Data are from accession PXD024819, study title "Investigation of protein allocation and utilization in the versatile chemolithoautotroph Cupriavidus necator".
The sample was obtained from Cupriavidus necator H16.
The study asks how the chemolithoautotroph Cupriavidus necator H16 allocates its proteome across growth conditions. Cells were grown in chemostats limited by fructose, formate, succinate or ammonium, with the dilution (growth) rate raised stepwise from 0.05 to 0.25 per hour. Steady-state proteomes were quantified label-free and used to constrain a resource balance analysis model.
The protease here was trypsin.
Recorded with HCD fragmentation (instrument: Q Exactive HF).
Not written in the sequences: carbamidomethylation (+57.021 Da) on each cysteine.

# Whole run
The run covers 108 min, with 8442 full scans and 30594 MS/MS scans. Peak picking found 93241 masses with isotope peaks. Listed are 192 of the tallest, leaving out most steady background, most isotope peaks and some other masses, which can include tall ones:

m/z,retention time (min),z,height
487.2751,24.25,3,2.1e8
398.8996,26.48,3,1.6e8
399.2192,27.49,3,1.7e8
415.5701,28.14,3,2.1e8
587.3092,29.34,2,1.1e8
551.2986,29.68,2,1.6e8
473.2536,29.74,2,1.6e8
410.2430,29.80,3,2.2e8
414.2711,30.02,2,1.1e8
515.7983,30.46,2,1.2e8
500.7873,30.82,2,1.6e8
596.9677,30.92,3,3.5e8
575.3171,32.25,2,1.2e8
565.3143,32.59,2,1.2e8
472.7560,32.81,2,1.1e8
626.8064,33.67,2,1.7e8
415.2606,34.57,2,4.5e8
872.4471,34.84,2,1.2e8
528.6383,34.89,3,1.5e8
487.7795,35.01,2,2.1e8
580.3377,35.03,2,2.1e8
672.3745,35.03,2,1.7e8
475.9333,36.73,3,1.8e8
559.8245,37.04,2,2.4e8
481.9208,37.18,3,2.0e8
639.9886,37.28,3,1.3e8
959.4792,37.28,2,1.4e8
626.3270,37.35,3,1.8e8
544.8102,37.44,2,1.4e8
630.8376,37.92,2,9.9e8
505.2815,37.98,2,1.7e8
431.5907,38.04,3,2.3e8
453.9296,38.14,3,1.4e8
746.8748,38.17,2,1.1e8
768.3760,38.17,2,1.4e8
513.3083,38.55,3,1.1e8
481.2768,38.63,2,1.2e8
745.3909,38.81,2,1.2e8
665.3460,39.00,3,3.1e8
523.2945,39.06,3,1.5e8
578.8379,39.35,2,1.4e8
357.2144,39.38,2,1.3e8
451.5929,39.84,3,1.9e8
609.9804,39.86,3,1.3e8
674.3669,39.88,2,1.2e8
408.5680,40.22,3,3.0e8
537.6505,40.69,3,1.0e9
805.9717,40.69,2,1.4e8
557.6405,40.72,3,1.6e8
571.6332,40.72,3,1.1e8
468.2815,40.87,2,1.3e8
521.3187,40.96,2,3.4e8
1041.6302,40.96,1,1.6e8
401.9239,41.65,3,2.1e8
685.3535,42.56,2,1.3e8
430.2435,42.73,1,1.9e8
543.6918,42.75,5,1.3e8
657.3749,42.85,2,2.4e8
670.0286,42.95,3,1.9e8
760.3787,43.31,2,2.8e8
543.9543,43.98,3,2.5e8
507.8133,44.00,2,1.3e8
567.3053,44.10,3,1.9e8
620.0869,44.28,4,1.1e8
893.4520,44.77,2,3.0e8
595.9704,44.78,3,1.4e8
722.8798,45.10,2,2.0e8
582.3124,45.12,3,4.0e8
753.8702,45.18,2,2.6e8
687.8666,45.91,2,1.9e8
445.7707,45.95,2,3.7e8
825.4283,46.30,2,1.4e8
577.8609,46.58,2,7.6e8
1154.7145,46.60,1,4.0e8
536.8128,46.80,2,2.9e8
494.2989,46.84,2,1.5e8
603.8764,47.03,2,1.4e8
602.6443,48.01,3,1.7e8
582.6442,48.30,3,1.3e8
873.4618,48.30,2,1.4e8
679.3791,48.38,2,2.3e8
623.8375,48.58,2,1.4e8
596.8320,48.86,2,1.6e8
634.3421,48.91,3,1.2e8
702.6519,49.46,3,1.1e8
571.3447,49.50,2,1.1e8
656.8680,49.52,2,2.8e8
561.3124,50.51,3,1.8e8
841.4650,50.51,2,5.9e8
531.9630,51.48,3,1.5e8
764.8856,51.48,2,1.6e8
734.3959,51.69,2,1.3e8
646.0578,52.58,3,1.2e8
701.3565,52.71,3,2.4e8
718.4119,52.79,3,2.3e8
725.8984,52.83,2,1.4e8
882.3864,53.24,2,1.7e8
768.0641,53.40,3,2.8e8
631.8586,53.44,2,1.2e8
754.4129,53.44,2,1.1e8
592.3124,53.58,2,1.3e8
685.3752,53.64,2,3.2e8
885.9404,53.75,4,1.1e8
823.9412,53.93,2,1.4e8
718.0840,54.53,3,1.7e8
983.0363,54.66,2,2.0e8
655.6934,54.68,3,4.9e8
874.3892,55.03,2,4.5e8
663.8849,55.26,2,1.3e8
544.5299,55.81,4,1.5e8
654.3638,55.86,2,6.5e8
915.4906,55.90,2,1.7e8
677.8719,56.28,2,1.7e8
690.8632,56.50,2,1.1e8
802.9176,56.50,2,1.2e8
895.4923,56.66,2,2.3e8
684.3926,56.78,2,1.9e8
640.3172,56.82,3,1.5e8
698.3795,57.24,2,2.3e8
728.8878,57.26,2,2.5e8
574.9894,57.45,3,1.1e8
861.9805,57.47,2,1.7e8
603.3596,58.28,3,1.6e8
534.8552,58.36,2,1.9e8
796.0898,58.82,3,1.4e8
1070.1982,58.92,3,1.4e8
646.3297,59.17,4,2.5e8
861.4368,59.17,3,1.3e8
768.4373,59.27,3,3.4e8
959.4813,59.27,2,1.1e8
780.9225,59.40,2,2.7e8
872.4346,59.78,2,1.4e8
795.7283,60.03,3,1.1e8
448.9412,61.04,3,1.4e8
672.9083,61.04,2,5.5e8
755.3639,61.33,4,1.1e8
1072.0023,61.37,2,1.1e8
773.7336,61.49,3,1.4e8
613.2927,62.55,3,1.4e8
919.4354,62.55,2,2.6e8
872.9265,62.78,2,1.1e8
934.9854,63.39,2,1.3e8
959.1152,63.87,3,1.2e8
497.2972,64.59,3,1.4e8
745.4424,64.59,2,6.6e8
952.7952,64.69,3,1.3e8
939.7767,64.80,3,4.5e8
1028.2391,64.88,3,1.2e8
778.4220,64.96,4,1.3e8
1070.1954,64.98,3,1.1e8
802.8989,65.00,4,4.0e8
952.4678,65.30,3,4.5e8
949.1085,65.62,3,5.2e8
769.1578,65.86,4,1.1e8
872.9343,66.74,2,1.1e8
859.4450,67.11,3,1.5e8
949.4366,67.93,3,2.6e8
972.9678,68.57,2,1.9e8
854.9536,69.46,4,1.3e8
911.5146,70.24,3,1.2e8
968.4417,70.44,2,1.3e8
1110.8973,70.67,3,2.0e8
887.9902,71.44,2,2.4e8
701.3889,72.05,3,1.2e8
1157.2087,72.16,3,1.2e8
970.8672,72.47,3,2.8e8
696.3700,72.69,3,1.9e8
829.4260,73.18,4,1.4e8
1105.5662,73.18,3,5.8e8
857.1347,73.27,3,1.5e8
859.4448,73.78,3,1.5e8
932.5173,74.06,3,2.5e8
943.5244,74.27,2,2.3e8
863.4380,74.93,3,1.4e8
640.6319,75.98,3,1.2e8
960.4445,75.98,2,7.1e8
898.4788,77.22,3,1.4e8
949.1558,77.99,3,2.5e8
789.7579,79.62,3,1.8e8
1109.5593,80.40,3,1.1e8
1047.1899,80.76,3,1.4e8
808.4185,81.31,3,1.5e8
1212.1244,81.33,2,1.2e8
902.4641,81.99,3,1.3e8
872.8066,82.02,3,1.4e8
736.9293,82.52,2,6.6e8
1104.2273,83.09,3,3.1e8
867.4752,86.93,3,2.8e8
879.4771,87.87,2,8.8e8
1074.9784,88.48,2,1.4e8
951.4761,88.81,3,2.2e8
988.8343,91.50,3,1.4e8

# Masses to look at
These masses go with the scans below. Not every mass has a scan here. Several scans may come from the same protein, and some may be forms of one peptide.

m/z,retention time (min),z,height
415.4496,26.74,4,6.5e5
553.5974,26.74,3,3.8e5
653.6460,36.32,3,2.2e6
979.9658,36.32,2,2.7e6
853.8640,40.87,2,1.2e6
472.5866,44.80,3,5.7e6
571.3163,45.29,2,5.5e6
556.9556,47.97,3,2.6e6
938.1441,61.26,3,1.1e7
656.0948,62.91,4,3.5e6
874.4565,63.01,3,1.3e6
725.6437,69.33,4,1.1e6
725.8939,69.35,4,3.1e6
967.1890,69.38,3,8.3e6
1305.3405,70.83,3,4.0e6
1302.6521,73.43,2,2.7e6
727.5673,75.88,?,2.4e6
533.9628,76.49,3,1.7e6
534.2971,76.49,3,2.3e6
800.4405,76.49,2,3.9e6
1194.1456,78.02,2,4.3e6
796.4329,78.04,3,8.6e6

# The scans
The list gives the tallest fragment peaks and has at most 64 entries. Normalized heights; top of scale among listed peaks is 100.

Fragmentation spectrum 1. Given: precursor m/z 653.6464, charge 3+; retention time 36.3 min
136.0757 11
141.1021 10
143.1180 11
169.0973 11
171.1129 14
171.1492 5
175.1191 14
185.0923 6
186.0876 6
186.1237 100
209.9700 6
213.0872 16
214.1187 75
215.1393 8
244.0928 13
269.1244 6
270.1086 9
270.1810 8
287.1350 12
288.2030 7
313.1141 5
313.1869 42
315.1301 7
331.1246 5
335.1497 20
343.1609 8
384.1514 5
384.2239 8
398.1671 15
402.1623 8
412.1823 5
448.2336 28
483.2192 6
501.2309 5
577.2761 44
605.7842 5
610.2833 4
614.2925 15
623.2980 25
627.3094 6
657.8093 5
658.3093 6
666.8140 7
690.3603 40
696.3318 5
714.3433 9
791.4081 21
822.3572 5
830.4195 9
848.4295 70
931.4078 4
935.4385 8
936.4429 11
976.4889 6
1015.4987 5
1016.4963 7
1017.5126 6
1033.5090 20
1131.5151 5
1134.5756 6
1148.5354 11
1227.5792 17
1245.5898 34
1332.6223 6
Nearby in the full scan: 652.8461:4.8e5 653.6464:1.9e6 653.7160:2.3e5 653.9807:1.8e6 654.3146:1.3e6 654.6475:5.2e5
Rank 1: NVVAGDASPDGQGTLEICR
Conf.: secure
Fragment annotation: y1 (175.12), y2 (335.15), y3 (448.23), y4 (577.28), y5 (690.36), y6 (791.41), y7 (848.43), y8 (976.49), y9 (1033.51), y10 (1148.54), y11 (1245.59), y11++ (623.30), y12 (1332.62), y12++ (666.81), b2 (214.12), b3 (313.19), b4 (384.22), b7 (627.31), b8 (714.34), y7-H2O (830.42), y9-H2O (1015.50), y10-NH3 (1131.52), y11-H2O (1227.58), y11-H2O++ (614.29), y12-H2O++ (657.81), b7-NH3 (610.28), b8-H2O (696.33), a2 (186.12), VA-CO internal (143.12), VA internal (171.11), SP internal (185.09), GQ internal (186.09), PD internal (213.09), TL internal (215.14), AGD internal (244.09), QGT-H2O internal (269.12), PDG internal (270.11), VVA internal (270.18), QGT internal (287.14), AGDA internal (315.13), GDAS internal (331.12), VAGD internal (343.16), PDGQ internal (398.17), y12-H2O++ isotope (658.31)

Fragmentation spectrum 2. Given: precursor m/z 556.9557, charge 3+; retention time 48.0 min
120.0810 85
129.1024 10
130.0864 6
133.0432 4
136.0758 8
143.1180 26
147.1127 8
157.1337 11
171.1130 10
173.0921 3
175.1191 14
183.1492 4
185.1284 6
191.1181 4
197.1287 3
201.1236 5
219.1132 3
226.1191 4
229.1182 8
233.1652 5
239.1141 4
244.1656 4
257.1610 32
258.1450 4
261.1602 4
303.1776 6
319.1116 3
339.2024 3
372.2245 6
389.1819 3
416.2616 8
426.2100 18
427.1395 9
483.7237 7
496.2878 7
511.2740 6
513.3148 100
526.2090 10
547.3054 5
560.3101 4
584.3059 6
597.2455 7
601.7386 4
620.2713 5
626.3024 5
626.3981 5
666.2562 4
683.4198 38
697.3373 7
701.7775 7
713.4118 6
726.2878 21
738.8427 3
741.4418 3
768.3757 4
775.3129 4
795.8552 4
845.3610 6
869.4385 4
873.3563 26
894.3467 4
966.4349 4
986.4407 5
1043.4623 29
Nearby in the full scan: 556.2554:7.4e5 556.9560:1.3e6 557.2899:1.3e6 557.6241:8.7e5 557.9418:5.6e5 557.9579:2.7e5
Rank 1: CEHVAEFLGIPLQR
Conf.: secure
Fragment annotation: y1 (175.12), y2 (303.18), y3 (416.26), y4 (513.31), y4++ (257.16), y5 (626.40), y6 (683.42), b3 (427.14), b4 (526.21), b5 (597.25), b6 (726.29), b7 (873.36), b8 (986.44), b9 (1043.46), y4-NH3 (496.29), a1 (133.04), a7 (845.36), VA-CO internal (143.12), VA internal (171.11), FL-CO internal (233.17), FL internal (261.16), PLQ internal (339.20), F immonium (120.08)

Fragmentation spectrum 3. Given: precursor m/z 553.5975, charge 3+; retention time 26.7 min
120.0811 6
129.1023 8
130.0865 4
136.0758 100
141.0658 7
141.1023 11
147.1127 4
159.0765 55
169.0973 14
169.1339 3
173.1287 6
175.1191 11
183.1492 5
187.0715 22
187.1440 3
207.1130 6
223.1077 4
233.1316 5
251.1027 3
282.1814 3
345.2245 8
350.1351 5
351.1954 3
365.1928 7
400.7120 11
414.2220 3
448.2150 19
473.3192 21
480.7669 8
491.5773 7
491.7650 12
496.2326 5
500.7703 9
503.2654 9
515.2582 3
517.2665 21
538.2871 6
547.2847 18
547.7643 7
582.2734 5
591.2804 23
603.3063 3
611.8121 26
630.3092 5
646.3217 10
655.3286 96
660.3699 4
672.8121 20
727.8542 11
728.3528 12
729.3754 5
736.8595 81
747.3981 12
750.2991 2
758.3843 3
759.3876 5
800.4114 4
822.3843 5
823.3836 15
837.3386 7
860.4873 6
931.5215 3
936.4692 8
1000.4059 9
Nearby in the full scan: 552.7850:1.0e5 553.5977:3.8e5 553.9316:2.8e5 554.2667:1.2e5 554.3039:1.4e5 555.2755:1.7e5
Rank 1: DAYSFDRDTDGLRK
Conf.: secure
Fragment annotation: y1 (147.11), y4 (473.32), y8++ (480.77), y10++ (611.81), y11++ (655.33), y12++ (736.86), y12+++ (491.58), y13+++ (515.26), b2 (187.07), b3 (350.14), y1-H2O (129.10), y1-NH3 (130.09), y11-H2O++ (646.32), y12-H2O++ (727.85), y12-NH3++ (728.35), a2 (159.08), YS-CO internal (223.11), YS internal (251.10), F immonium (120.08), Y immonium (136.08)

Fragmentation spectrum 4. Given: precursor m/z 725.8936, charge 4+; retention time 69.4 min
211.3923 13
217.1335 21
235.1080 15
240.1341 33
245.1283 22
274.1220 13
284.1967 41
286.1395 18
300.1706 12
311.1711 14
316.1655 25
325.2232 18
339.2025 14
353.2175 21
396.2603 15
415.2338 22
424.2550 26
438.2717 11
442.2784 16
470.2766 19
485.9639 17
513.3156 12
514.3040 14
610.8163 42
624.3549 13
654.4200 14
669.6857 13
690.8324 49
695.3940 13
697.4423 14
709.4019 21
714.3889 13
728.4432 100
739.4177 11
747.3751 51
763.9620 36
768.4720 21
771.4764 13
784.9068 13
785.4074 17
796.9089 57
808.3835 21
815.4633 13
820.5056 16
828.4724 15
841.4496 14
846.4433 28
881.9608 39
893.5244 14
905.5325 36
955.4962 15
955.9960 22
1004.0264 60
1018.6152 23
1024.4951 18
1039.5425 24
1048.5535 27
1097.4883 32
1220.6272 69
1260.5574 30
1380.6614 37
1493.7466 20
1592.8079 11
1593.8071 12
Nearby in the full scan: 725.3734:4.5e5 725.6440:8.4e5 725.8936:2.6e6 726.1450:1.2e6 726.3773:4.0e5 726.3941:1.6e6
Rank 1: GIIWPAAIAPFAVVICPVGYDRSEAVK with an M+1 precursor
Conf.: secure
Fragment annotation: y11 (1220.63), y11++ (610.82), y12 (1380.66), y12++ (690.83), y13 (1493.75), y13++ (747.38), y14 (1592.81), y14++ (796.91), y15++ (846.44), y16++ (881.96), y17++ (955.50), y18++ (1004.03), y18+++ (669.69), y19++ (1039.54), b3 (284.20), b4 (470.28), b7 (709.40), b9 (893.52), a4 (442.28), PF-CO internal (217.13), PAA internal (240.13), PF internal (245.13), IC internal (274.12), IW internal (300.17), APF internal (316.17), PAAI internal (353.22), PFAV internal (415.23), PAAIA internal (424.26), PFAVV internal (514.30), y17++ isotope (956.00), y14 isotope (1593.81)

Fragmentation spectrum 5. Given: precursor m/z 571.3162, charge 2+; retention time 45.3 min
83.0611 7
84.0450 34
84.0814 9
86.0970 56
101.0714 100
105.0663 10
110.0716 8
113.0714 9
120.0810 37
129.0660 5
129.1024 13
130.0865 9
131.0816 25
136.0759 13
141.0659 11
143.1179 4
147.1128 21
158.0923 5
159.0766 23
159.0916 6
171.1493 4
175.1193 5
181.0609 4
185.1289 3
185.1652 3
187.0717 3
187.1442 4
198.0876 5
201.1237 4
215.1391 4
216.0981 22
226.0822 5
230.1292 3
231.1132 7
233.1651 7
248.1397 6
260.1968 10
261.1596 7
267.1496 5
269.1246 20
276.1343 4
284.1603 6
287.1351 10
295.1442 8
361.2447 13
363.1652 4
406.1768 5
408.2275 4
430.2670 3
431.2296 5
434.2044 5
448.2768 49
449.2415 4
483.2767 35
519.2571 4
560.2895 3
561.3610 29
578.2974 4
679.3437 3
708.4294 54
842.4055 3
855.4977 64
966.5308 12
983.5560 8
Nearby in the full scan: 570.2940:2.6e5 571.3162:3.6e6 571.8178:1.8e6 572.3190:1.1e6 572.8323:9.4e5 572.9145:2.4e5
Rank 1: ASQFFISTLK
Conf.: secure
Fragment annotation: y1 (147.11), y2 (260.20), y3 (361.24), y4 (448.28), y5 (561.36), y6 (708.43), y7 (855.50), y8 (983.56), b2 (159.08), b3 (287.14), b4 (434.20), y1-H2O (129.10), y1-NH3 (130.09), y4-H2O (430.27), y8-NH3 (966.53), y8-H2O++ (483.28), b2-H2O (141.07), b3-H2O (269.12), a2 (131.08), TL-CO internal (187.14), SQ-H2O internal (198.09), IS internal (201.12), TL internal (215.14), SQ internal (216.10), FI-CO internal (233.17), QF-CO internal (248.14), FI internal (261.16), FF-CO internal (267.15), QF internal (276.13), FF internal (295.14), SQF internal (363.17), FFI internal (408.23), FIST internal (449.24), Q-NH3 immonium (84.05), K-NH3 immonium (84.08), L/I immonium (86.10), Q immonium (101.07), F immonium (120.08)

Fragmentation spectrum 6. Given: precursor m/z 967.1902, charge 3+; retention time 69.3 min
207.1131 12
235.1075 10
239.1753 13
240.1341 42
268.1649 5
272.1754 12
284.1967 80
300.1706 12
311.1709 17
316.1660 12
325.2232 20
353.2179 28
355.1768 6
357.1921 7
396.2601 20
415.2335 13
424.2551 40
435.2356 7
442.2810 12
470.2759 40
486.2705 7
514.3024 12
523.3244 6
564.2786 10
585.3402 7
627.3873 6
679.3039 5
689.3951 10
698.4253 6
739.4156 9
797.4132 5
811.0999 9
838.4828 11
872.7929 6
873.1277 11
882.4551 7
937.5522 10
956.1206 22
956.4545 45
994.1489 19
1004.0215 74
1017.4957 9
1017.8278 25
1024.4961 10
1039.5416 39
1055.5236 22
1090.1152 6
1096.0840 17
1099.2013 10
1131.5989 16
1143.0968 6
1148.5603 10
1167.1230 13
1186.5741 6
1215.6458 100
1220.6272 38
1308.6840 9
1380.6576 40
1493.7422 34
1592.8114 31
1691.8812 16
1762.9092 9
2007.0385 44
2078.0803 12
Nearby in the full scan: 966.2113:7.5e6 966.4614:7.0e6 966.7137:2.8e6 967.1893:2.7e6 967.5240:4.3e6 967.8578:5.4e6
Rank 1: GIIWPAAIAPFAVVICPVGYDRSEAVK
Conf.: secure
Fragment annotation: y6 (689.40), y11 (1220.63), y12 (1380.66), y13 (1493.74), y14 (1592.81), y15 (1691.88), y16 (1762.91), y18 (2007.04), y18++ (1004.02), y19 (2078.08), y19++ (1039.54), y20++ (1096.08), y21++ (1131.60), y22++ (1167.12), y23++ (1215.65), y24++ (1308.68), y24+++ (872.79), b3 (284.20), b4 (470.28), a4 (442.28), PAA internal (240.13), IW-CO internal (272.18), IW internal (300.17), APF internal (316.17), PAAI internal (353.22), WPA internal (355.18), PFAV internal (415.23), PAAIA internal (424.26), PFAVV internal (514.30), PFAVVI internal (627.39), y24+++ isotope (873.13)

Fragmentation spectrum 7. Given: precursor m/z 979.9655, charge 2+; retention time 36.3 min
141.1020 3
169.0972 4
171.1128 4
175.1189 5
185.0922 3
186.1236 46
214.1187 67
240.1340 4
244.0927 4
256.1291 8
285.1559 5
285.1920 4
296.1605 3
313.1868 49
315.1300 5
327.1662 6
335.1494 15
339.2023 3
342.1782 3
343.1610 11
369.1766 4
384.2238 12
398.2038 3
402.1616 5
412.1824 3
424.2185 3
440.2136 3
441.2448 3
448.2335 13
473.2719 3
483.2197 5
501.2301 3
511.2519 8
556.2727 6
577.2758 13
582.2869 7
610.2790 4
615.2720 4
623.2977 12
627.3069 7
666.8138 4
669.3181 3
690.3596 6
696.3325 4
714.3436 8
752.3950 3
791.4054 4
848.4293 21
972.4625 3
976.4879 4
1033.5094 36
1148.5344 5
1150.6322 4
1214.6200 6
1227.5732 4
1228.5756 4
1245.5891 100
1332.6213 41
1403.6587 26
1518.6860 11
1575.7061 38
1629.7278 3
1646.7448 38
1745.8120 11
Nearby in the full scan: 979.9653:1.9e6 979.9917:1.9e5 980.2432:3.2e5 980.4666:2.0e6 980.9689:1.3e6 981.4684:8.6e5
The same neutral mass as scan 1, in a different charge state and at about the same time. Shared peaks include scan 1's y7, y8, y9, y10, y11, y11++, y12 and y12++.
Rank 1: NVVAGDASPDGQGTLEICR
Conf.: secure
Fragment annotation: y1 (175.12), y2 (335.15), y3 (448.23), y4 (577.28), y5 (690.36), y6 (791.41), y7 (848.43), y8 (976.49), y9 (1033.51), y10 (1148.53), y11 (1245.59), y11++ (623.30), y12 (1332.62), y12++ (666.81), y13 (1403.66), y14 (1518.69), y15 (1575.71), y16 (1646.74), y17 (1745.81), b2 (214.12), b3 (313.19), b4 (384.22), b5 (441.24), b6 (556.27), b7 (627.31), b8 (714.34), y11-H2O (1227.57), y16-NH3 (1629.73), b3-NH3 (296.16), b5-NH3 (424.22), b7-NH3 (610.28), b8-H2O (696.33), a2 (186.12), a3 (285.19), VA internal (171.11), SP internal (185.09), AGD internal (244.09), ASP internal (256.13), AGDA internal (315.13), VAGD internal (343.16), y11-H2O isotope (1228.58)

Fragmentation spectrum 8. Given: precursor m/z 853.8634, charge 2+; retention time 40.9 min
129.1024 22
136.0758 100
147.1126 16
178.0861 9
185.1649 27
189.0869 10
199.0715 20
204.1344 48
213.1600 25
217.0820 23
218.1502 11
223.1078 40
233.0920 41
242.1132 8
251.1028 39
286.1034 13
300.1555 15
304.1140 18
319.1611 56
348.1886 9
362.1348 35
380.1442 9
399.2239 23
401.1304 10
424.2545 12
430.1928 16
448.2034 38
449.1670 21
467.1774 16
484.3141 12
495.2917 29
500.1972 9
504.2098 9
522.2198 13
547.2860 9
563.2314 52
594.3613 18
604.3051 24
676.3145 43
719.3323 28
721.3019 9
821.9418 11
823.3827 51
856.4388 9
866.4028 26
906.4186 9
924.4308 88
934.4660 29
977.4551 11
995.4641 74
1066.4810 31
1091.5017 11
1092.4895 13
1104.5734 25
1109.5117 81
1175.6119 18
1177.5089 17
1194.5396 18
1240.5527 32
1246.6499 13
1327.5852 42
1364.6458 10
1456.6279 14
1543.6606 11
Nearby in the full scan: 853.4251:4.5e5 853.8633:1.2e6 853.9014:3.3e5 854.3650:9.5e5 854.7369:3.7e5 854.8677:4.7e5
Rank 1: YSESMNATFLDEN(+0.98)GK
Conf.: secure
Fragment annotation: y1 (147.11), y2 (204.13), y3 (319.16), y4 (448.20), y5 (563.23), y6 (676.31), y7 (823.38), y8 (924.43), y9 (995.46), y10 (1109.51), y11 (1240.55), y12 (1327.59), y13 (1456.63), y14 (1543.66), b2 (251.10), b3 (380.14), b4 (467.18), y1-H2O (129.10), y4-H2O (430.19), y8-H2O (906.42), y9-H2O (977.46), y10-H2O (1091.50), y10-NH3 (1092.49), b2-H2O (233.09), b3-H2O (362.13), b4-H2O (449.17), a2 (223.11), SE-CO internal (189.09), SE-H2O internal (199.07), SE internal (217.08), SES-H2O internal (286.10), SES internal (304.11), Y immonium (136.08)

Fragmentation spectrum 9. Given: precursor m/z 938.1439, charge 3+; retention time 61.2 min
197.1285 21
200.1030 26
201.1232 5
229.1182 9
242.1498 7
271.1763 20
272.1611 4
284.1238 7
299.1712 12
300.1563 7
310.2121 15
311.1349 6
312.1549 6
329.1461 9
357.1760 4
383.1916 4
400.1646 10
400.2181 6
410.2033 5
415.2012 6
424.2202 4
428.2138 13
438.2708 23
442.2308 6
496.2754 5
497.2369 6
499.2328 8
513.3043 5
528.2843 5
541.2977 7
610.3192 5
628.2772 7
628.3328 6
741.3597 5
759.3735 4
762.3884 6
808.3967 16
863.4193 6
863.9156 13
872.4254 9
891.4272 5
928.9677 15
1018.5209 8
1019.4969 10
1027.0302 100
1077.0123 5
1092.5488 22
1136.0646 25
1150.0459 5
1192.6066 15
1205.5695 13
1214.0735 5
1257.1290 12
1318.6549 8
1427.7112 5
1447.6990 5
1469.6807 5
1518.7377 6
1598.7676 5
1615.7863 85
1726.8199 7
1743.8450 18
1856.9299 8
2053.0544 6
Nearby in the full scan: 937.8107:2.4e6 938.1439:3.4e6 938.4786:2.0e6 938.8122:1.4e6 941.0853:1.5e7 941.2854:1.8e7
Rank 1: AGAVELSMPVIQPAELWQETGRWDK with an M+1 precursor
Conf.: secure
Fragment annotation: y6 (762.39), y7 (891.43), y8 (1019.50), y9 (1205.57), y10 (1318.65), y11 (1447.70), y12 (1518.74), y13 (1615.79), y13++ (808.40), y14 (1743.85), y14++ (872.43), y15 (1856.93), y15++ (928.97), y17 (2053.05), y17++ (1027.03), y18++ (1092.55), y19++ (1136.06), y20++ (1192.61), y21++ (1257.13), b3 (200.10), b4 (299.17), b5 (428.21), b6 (541.30), b7 (628.33), b8 (759.37), y13-NH3 (1598.77), y14-NH3 (1726.82), y14-H2O++ (863.42), y14-NH3++ (863.92), y17-NH3++ (1018.52), b5-H2O (410.20), b7-H2O (610.32), b8-H2O (741.36), a4 (271.18), a5 (400.22), a6 (513.30), PV internal (197.13), LS internal (201.12), VE internal (229.12), IQ internal (242.15), AVE internal (300.16), PVI internal (310.21), GAVE internal (357.18), SMPV internal (415.20), PVIQ internal (438.27)

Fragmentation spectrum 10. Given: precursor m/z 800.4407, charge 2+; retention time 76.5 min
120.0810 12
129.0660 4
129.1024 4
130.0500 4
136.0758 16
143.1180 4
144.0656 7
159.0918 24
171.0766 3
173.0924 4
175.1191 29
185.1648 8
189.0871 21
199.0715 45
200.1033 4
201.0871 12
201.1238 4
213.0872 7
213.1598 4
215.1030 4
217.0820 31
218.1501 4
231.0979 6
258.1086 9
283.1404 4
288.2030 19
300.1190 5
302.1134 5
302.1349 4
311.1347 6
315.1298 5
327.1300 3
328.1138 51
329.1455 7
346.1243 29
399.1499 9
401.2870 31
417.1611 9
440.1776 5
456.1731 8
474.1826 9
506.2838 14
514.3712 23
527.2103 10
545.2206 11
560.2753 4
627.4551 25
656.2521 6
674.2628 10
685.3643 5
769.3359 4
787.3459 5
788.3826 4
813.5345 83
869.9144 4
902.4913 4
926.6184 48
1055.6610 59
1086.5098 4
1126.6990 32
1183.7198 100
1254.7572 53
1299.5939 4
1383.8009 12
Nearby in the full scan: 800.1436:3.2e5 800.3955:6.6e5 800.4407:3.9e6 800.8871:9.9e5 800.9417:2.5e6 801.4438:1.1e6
Rank 1: DTEAGAEIWLLLIR
Conf.: secure
Fragment annotation: y1 (175.12), y2 (288.20), y3 (401.29), y4 (514.37), y5 (627.46), y6 (813.53), y7 (926.62), y8 (1055.66), y9 (1126.70), y10 (1183.72), y11 (1254.76), y12 (1383.80), b2 (217.08), b3 (346.12), b4 (417.16), b5 (474.18), b6 (545.22), b7 (674.26), b8 (787.35), b10 (1086.51), b2-H2O (199.07), b3-H2O (328.11), b4-H2O (399.15), b5-H2O (456.17), b6-H2O (527.21), b7-H2O (656.25), b8-H2O (769.34), a2 (189.09), AG internal (129.07), EA-CO internal (173.09), AGA internal (200.10), EA internal (201.09), TE-H2O internal (213.09), TE internal (231.10), EAG internal (258.11), TEA internal (302.13), EAGA internal (329.15), W immonium (159.09)

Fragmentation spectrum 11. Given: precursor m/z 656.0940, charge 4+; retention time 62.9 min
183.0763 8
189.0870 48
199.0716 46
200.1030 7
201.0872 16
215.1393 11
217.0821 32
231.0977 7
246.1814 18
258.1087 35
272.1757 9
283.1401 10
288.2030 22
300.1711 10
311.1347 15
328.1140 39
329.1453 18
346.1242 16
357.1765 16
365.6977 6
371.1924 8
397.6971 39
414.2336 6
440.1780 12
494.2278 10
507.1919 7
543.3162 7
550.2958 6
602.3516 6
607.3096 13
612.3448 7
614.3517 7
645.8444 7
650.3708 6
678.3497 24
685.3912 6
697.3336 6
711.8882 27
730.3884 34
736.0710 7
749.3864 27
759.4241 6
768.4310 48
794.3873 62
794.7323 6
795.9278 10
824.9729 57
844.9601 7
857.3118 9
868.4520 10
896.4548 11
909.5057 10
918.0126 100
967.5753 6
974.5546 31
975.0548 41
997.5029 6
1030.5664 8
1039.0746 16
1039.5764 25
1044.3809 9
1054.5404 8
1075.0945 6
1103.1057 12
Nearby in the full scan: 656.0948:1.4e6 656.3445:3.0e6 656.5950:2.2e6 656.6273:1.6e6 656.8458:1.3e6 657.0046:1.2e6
Rank 1: DTEAGAEIWLLLIRGDHELNEVK
Conf.: secure
Fragment annotation: y2 (246.18), y5 (602.35), y7 (868.45), y12++ (711.89), y13++ (768.43), y14++ (824.97), y15++ (918.01), y15+++ (612.34), y16++ (974.55), y17++ (1039.07), y19++ (1103.11), y20+++ (759.42), b2 (217.08), b3 (346.12), y15-NH3++ (909.51), y17-NH3++ (1030.57), b2-H2O (199.07), b3-H2O (328.11), a2 (189.09), EA-H2O internal (183.08), AGA internal (200.10), EA internal (201.09), TE internal (231.10), EAG internal (258.11), IW-CO internal (272.18), IW internal (300.17), EAGA internal (329.15), ELN internal (357.18), GAEI internal (371.19), y16++ isotope (975.05), y17++ isotope (1039.58)

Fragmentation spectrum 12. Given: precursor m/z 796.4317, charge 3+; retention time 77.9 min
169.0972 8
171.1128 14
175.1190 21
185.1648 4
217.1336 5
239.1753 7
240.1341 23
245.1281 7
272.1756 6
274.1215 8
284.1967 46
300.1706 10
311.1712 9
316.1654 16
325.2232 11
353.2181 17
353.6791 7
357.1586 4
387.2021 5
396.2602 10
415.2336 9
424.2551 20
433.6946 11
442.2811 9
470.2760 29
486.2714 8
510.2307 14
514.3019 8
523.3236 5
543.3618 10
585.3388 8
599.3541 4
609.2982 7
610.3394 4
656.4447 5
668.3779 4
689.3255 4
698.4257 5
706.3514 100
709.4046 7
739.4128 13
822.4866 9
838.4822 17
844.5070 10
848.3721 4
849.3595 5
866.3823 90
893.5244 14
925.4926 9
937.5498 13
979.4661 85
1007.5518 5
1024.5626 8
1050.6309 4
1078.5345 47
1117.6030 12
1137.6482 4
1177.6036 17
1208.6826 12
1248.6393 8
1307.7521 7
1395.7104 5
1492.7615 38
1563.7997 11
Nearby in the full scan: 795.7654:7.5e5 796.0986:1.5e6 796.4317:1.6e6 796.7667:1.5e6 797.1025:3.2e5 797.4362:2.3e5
Rank 1: GIIWPAAIAPFAVVICPVGYDR with an M+2 precursor
Conf.: secure
Fragment annotation: y1 (175.12), y4 (510.23), y5 (609.30), y6 (706.35), y6++ (353.68), y7 (866.38), y7++ (433.69), y8 (979.47), y9 (1078.53), y10 (1177.60), y11 (1248.64), y12 (1395.71), y13 (1492.76), y14 (1563.80), b2 (171.11), b3 (284.20), b4 (470.28), b7 (709.40), b8 (822.49), b9 (893.52), b11 (1137.65), b12 (1208.68), b13 (1307.75), y6-NH3 (689.33), y7-H2O (848.37), y7-NH3 (849.36), a4 (442.28), PA internal (169.10), PF-CO internal (217.13), PAA internal (240.13), PF internal (245.13), IW-CO internal (272.18), IC internal (274.12), IW internal (300.17), APF internal (316.17), PAAI internal (353.22), CPV internal (357.16), APFA internal (387.20), PFAV internal (415.23), PAAIA internal (424.26), PFAVV internal (514.30)

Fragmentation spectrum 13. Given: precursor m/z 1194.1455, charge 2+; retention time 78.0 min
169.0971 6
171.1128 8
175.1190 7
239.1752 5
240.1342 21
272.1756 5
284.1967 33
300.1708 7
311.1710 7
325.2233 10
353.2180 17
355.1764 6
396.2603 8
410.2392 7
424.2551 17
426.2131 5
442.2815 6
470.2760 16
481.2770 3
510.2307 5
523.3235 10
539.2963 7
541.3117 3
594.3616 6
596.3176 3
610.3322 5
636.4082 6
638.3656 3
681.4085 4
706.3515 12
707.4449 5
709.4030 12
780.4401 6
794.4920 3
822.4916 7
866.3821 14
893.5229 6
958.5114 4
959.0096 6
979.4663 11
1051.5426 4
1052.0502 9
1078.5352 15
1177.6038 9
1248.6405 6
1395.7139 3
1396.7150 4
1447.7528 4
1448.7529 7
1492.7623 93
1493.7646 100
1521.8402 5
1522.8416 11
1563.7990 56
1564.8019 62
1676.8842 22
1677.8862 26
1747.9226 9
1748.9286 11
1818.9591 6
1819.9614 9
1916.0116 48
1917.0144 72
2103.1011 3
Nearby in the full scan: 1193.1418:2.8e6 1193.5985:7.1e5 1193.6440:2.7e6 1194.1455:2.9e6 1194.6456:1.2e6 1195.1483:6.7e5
Rank 1: GIIWPAAIAPFAVVICPVGYDR with an M+2 precursor
Conf.: secure
Fragment annotation: y1 (175.12), y4 (510.23), y6 (706.35), y7 (866.38), y8 (979.47), y9 (1078.54), y10 (1177.60), y11 (1248.64), y12 (1395.71), y13 (1492.76), y14 (1563.80), y15 (1676.88), y16 (1747.92), y17 (1818.96), y18 (1916.01), y18++ (958.51), y19++ (1051.54), b2 (171.11), b3 (284.20), b4 (470.28), b6 (638.37), b7 (709.40), b8 (822.49), b9 (893.52), a4 (442.28), a7 (681.41), a8 (794.49), PA internal (169.10), PAA internal (240.13), IW-CO internal (272.18), IW internal (300.17), PAAI internal (353.22), WPA internal (355.18), PAAIA internal (424.26), WPAA internal (426.21), y18++ isotope (959.01), y19++ isotope (1052.05), y12 isotope (1396.72), y13 isotope (1493.76), y14 isotope (1564.80), y15 isotope (1677.89), y16 isotope (1748.93), y17 isotope (1819.96), y18 isotope (1917.01)

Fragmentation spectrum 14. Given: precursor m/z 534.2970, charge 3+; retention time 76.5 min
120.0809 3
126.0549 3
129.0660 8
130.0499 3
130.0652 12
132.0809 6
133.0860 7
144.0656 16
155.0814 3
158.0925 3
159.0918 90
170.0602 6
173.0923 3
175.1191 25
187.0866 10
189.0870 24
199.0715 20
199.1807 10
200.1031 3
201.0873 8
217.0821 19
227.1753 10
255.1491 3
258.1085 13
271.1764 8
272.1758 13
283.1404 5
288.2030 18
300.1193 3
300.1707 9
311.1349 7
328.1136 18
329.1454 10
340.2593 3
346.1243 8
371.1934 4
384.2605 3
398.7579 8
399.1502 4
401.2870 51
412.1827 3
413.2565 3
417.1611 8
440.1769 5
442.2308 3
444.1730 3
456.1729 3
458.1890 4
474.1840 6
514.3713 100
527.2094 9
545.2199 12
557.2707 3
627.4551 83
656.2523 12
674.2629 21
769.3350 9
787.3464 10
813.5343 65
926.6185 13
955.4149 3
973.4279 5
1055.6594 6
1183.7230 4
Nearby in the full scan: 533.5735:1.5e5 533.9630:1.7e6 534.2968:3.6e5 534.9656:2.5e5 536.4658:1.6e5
Rank 1: DTEAGAEIWLLLIR with an M+1 precursor
Conf.: secure
Fragment annotation: y1 (175.12), y2 (288.20), y3 (401.29), y4 (514.37), y5 (627.46), y6 (813.53), y7 (926.62), y8 (1055.66), y10 (1183.72), b2 (217.08), b3 (346.12), b4 (417.16), b5 (474.18), b6 (545.22), b7 (674.26), b8 (787.35), b9 (973.43), y1-NH3 (158.09), y2-NH3 (271.18), y3-NH3 (384.26), y6-NH3++ (398.76), b2-H2O (199.07), b3-H2O (328.11), b4-H2O (399.15), b5-H2O (456.17), b6-H2O (527.21), b7-H2O (656.25), b8-H2O (769.34), b9-H2O (955.41), a2 (189.09), AG internal (129.07), EA-CO internal (173.09), LL-CO internal (199.18), AGA internal (200.10), EA internal (201.09), LL internal (227.18), EAG internal (258.11), IW-CO internal (272.18), IW internal (300.17), EAGA internal (329.15), LLL internal (340.26), GAEI internal (371.19), IWL internal (413.26), W immonium (159.09)

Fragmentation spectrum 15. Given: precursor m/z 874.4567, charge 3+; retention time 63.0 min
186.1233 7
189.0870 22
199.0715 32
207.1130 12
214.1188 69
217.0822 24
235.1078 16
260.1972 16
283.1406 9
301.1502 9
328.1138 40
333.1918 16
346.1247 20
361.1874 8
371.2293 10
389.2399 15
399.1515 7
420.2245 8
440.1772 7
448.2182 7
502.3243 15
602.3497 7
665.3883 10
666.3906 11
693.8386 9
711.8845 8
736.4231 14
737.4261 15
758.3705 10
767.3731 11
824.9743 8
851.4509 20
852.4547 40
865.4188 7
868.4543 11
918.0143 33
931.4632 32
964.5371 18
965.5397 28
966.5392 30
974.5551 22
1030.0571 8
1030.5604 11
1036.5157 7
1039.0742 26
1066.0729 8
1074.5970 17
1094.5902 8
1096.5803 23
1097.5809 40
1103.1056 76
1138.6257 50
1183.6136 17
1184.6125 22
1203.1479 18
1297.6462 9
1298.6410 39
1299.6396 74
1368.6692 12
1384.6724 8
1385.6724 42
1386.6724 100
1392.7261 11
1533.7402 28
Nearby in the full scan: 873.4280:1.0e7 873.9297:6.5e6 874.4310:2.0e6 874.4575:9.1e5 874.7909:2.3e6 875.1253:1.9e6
The same neutral mass as scan 11, in a different charge state and at about the same time. The peaks in common include that scan's y5, y7, y12++, y14++, y15++, y16++, y17++ and y19++.
Rank 1: DTEAGAEIWLLLIRGDHELNEVK
Conf.: secure
Fragment annotation: y5 (602.35), y7 (868.45), y12++ (711.88), y14++ (824.97), y15++ (918.01), y16++ (974.56), y17++ (1039.07), y18++ (1074.60), y19++ (1103.11), y20++ (1138.63), y21++ (1203.15), b2 (217.08), b3 (346.12), y17-NH3++ (1030.56), y18-NH3++ (1066.07), y19-NH3++ (1094.59), b2-H2O (199.07), b3-H2O (328.11), b4-H2O (399.15), a2 (189.09)

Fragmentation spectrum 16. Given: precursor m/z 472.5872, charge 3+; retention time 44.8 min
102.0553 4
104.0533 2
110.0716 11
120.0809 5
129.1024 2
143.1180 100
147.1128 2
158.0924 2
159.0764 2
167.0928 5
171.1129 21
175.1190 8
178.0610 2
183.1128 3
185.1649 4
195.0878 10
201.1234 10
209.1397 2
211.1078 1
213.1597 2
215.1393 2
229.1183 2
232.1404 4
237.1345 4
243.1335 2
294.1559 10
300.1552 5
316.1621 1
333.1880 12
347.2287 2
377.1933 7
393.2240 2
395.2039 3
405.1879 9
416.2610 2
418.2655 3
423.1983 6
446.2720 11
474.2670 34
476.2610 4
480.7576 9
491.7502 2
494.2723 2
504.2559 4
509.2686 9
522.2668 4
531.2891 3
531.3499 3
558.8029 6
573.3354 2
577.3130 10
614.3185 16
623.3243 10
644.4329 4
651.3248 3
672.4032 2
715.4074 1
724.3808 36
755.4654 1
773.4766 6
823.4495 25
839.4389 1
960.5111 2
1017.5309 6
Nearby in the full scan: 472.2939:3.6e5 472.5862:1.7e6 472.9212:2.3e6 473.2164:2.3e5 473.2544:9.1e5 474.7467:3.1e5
Rank 1: GIEVGHVFMLGTR
Conf.: secure
Fragment annotation: y1 (175.12), y3 (333.19), y4 (446.27), y5 (577.31), y6 (724.38), y7 (823.45), y8 (960.51), y8++ (480.76), y9 (1017.53), y9++ (509.27), y10++ (558.80), y11++ (623.32), b2 (171.11), b3 (300.16), b8 (839.44), y1-NH3 (158.09), y3-NH3 (316.16), y11-H2O++ (614.32), a2 (143.12), GT internal (159.08), GH-CO internal (167.09), GH internal (195.09), EV-CO internal (201.12), HV-CO internal (209.14), EV-H2O internal (211.11), IE-CO internal (215.14), EV internal (229.12), HV internal (237.13), IE internal (243.13), VGH internal (294.16), VGHV internal (393.22), EVGH internal (423.20), E immonium (102.06), M immonium (104.05), H immonium (110.07), F immonium (120.08)
Likely co-fragmented peptide: GLEILATVK (2+), giving y1 (147.11), y3 (347.23), y4 (418.27), y5 (531.35), y6 (644.43), y7 (773.48)

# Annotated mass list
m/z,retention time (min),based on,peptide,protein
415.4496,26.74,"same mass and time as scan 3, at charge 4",DAYSFDRDTDGLRK,proS
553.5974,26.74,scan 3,DAYSFDRDTDGLRK,proS
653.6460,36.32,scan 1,NVVAGDASPDGQGTLEICR,proS
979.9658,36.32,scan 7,NVVAGDASPDGQGTLEICR,proS
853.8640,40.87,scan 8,YSESMNATFLDEN(+0.98)GK,proS
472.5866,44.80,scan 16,GIEVGHVFMLGTR,proS
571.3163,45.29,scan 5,ASQFFISTLK,proS
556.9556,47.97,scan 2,CEHVAEFLGIPLQR,proS
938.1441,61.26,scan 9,AGAVELSMPVIQPAELWQETGRWDK with an M+1 precursor,proS
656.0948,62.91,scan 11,DTEAGAEIWLLLIRGDHELNEVK,proS
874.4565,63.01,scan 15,DTEAGAEIWLLLIRGDHELNEVK,proS
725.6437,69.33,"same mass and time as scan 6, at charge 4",GIIWPAAIAPFAVVICPVGYDRSEAVK,proS
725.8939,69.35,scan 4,GIIWPAAIAPFAVVICPVGYDRSEAVK with an M+1 precursor,proS
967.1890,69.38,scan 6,GIIWPAAIAPFAVVICPVGYDRSEAVK,proS
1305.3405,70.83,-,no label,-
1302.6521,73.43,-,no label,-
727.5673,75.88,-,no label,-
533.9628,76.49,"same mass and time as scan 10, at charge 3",DTEAGAEIWLLLIR,proS
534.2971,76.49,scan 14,DTEAGAEIWLLLIR with an M+1 precursor,proS
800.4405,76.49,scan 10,DTEAGAEIWLLLIR,proS
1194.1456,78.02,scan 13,GIIWPAAIAPFAVVICPVGYDR with an M+2 precursor,proS
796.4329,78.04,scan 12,GIIWPAAIAPFAVVICPVGYDR with an M+2 precursor,proS

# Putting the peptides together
- Scans 1, 2, 3, 4, 5, 6, 7, 8, 9, 10, 11, 12, 13, 14, 15 and 16: 11 peptides of Proline--tRNA ligase (proS, Q0K6Q0). These scans cover residues 3-12, 64-88, 159-172, 263-276, 286-308, 390-436 and 465-491 of its 573 residues.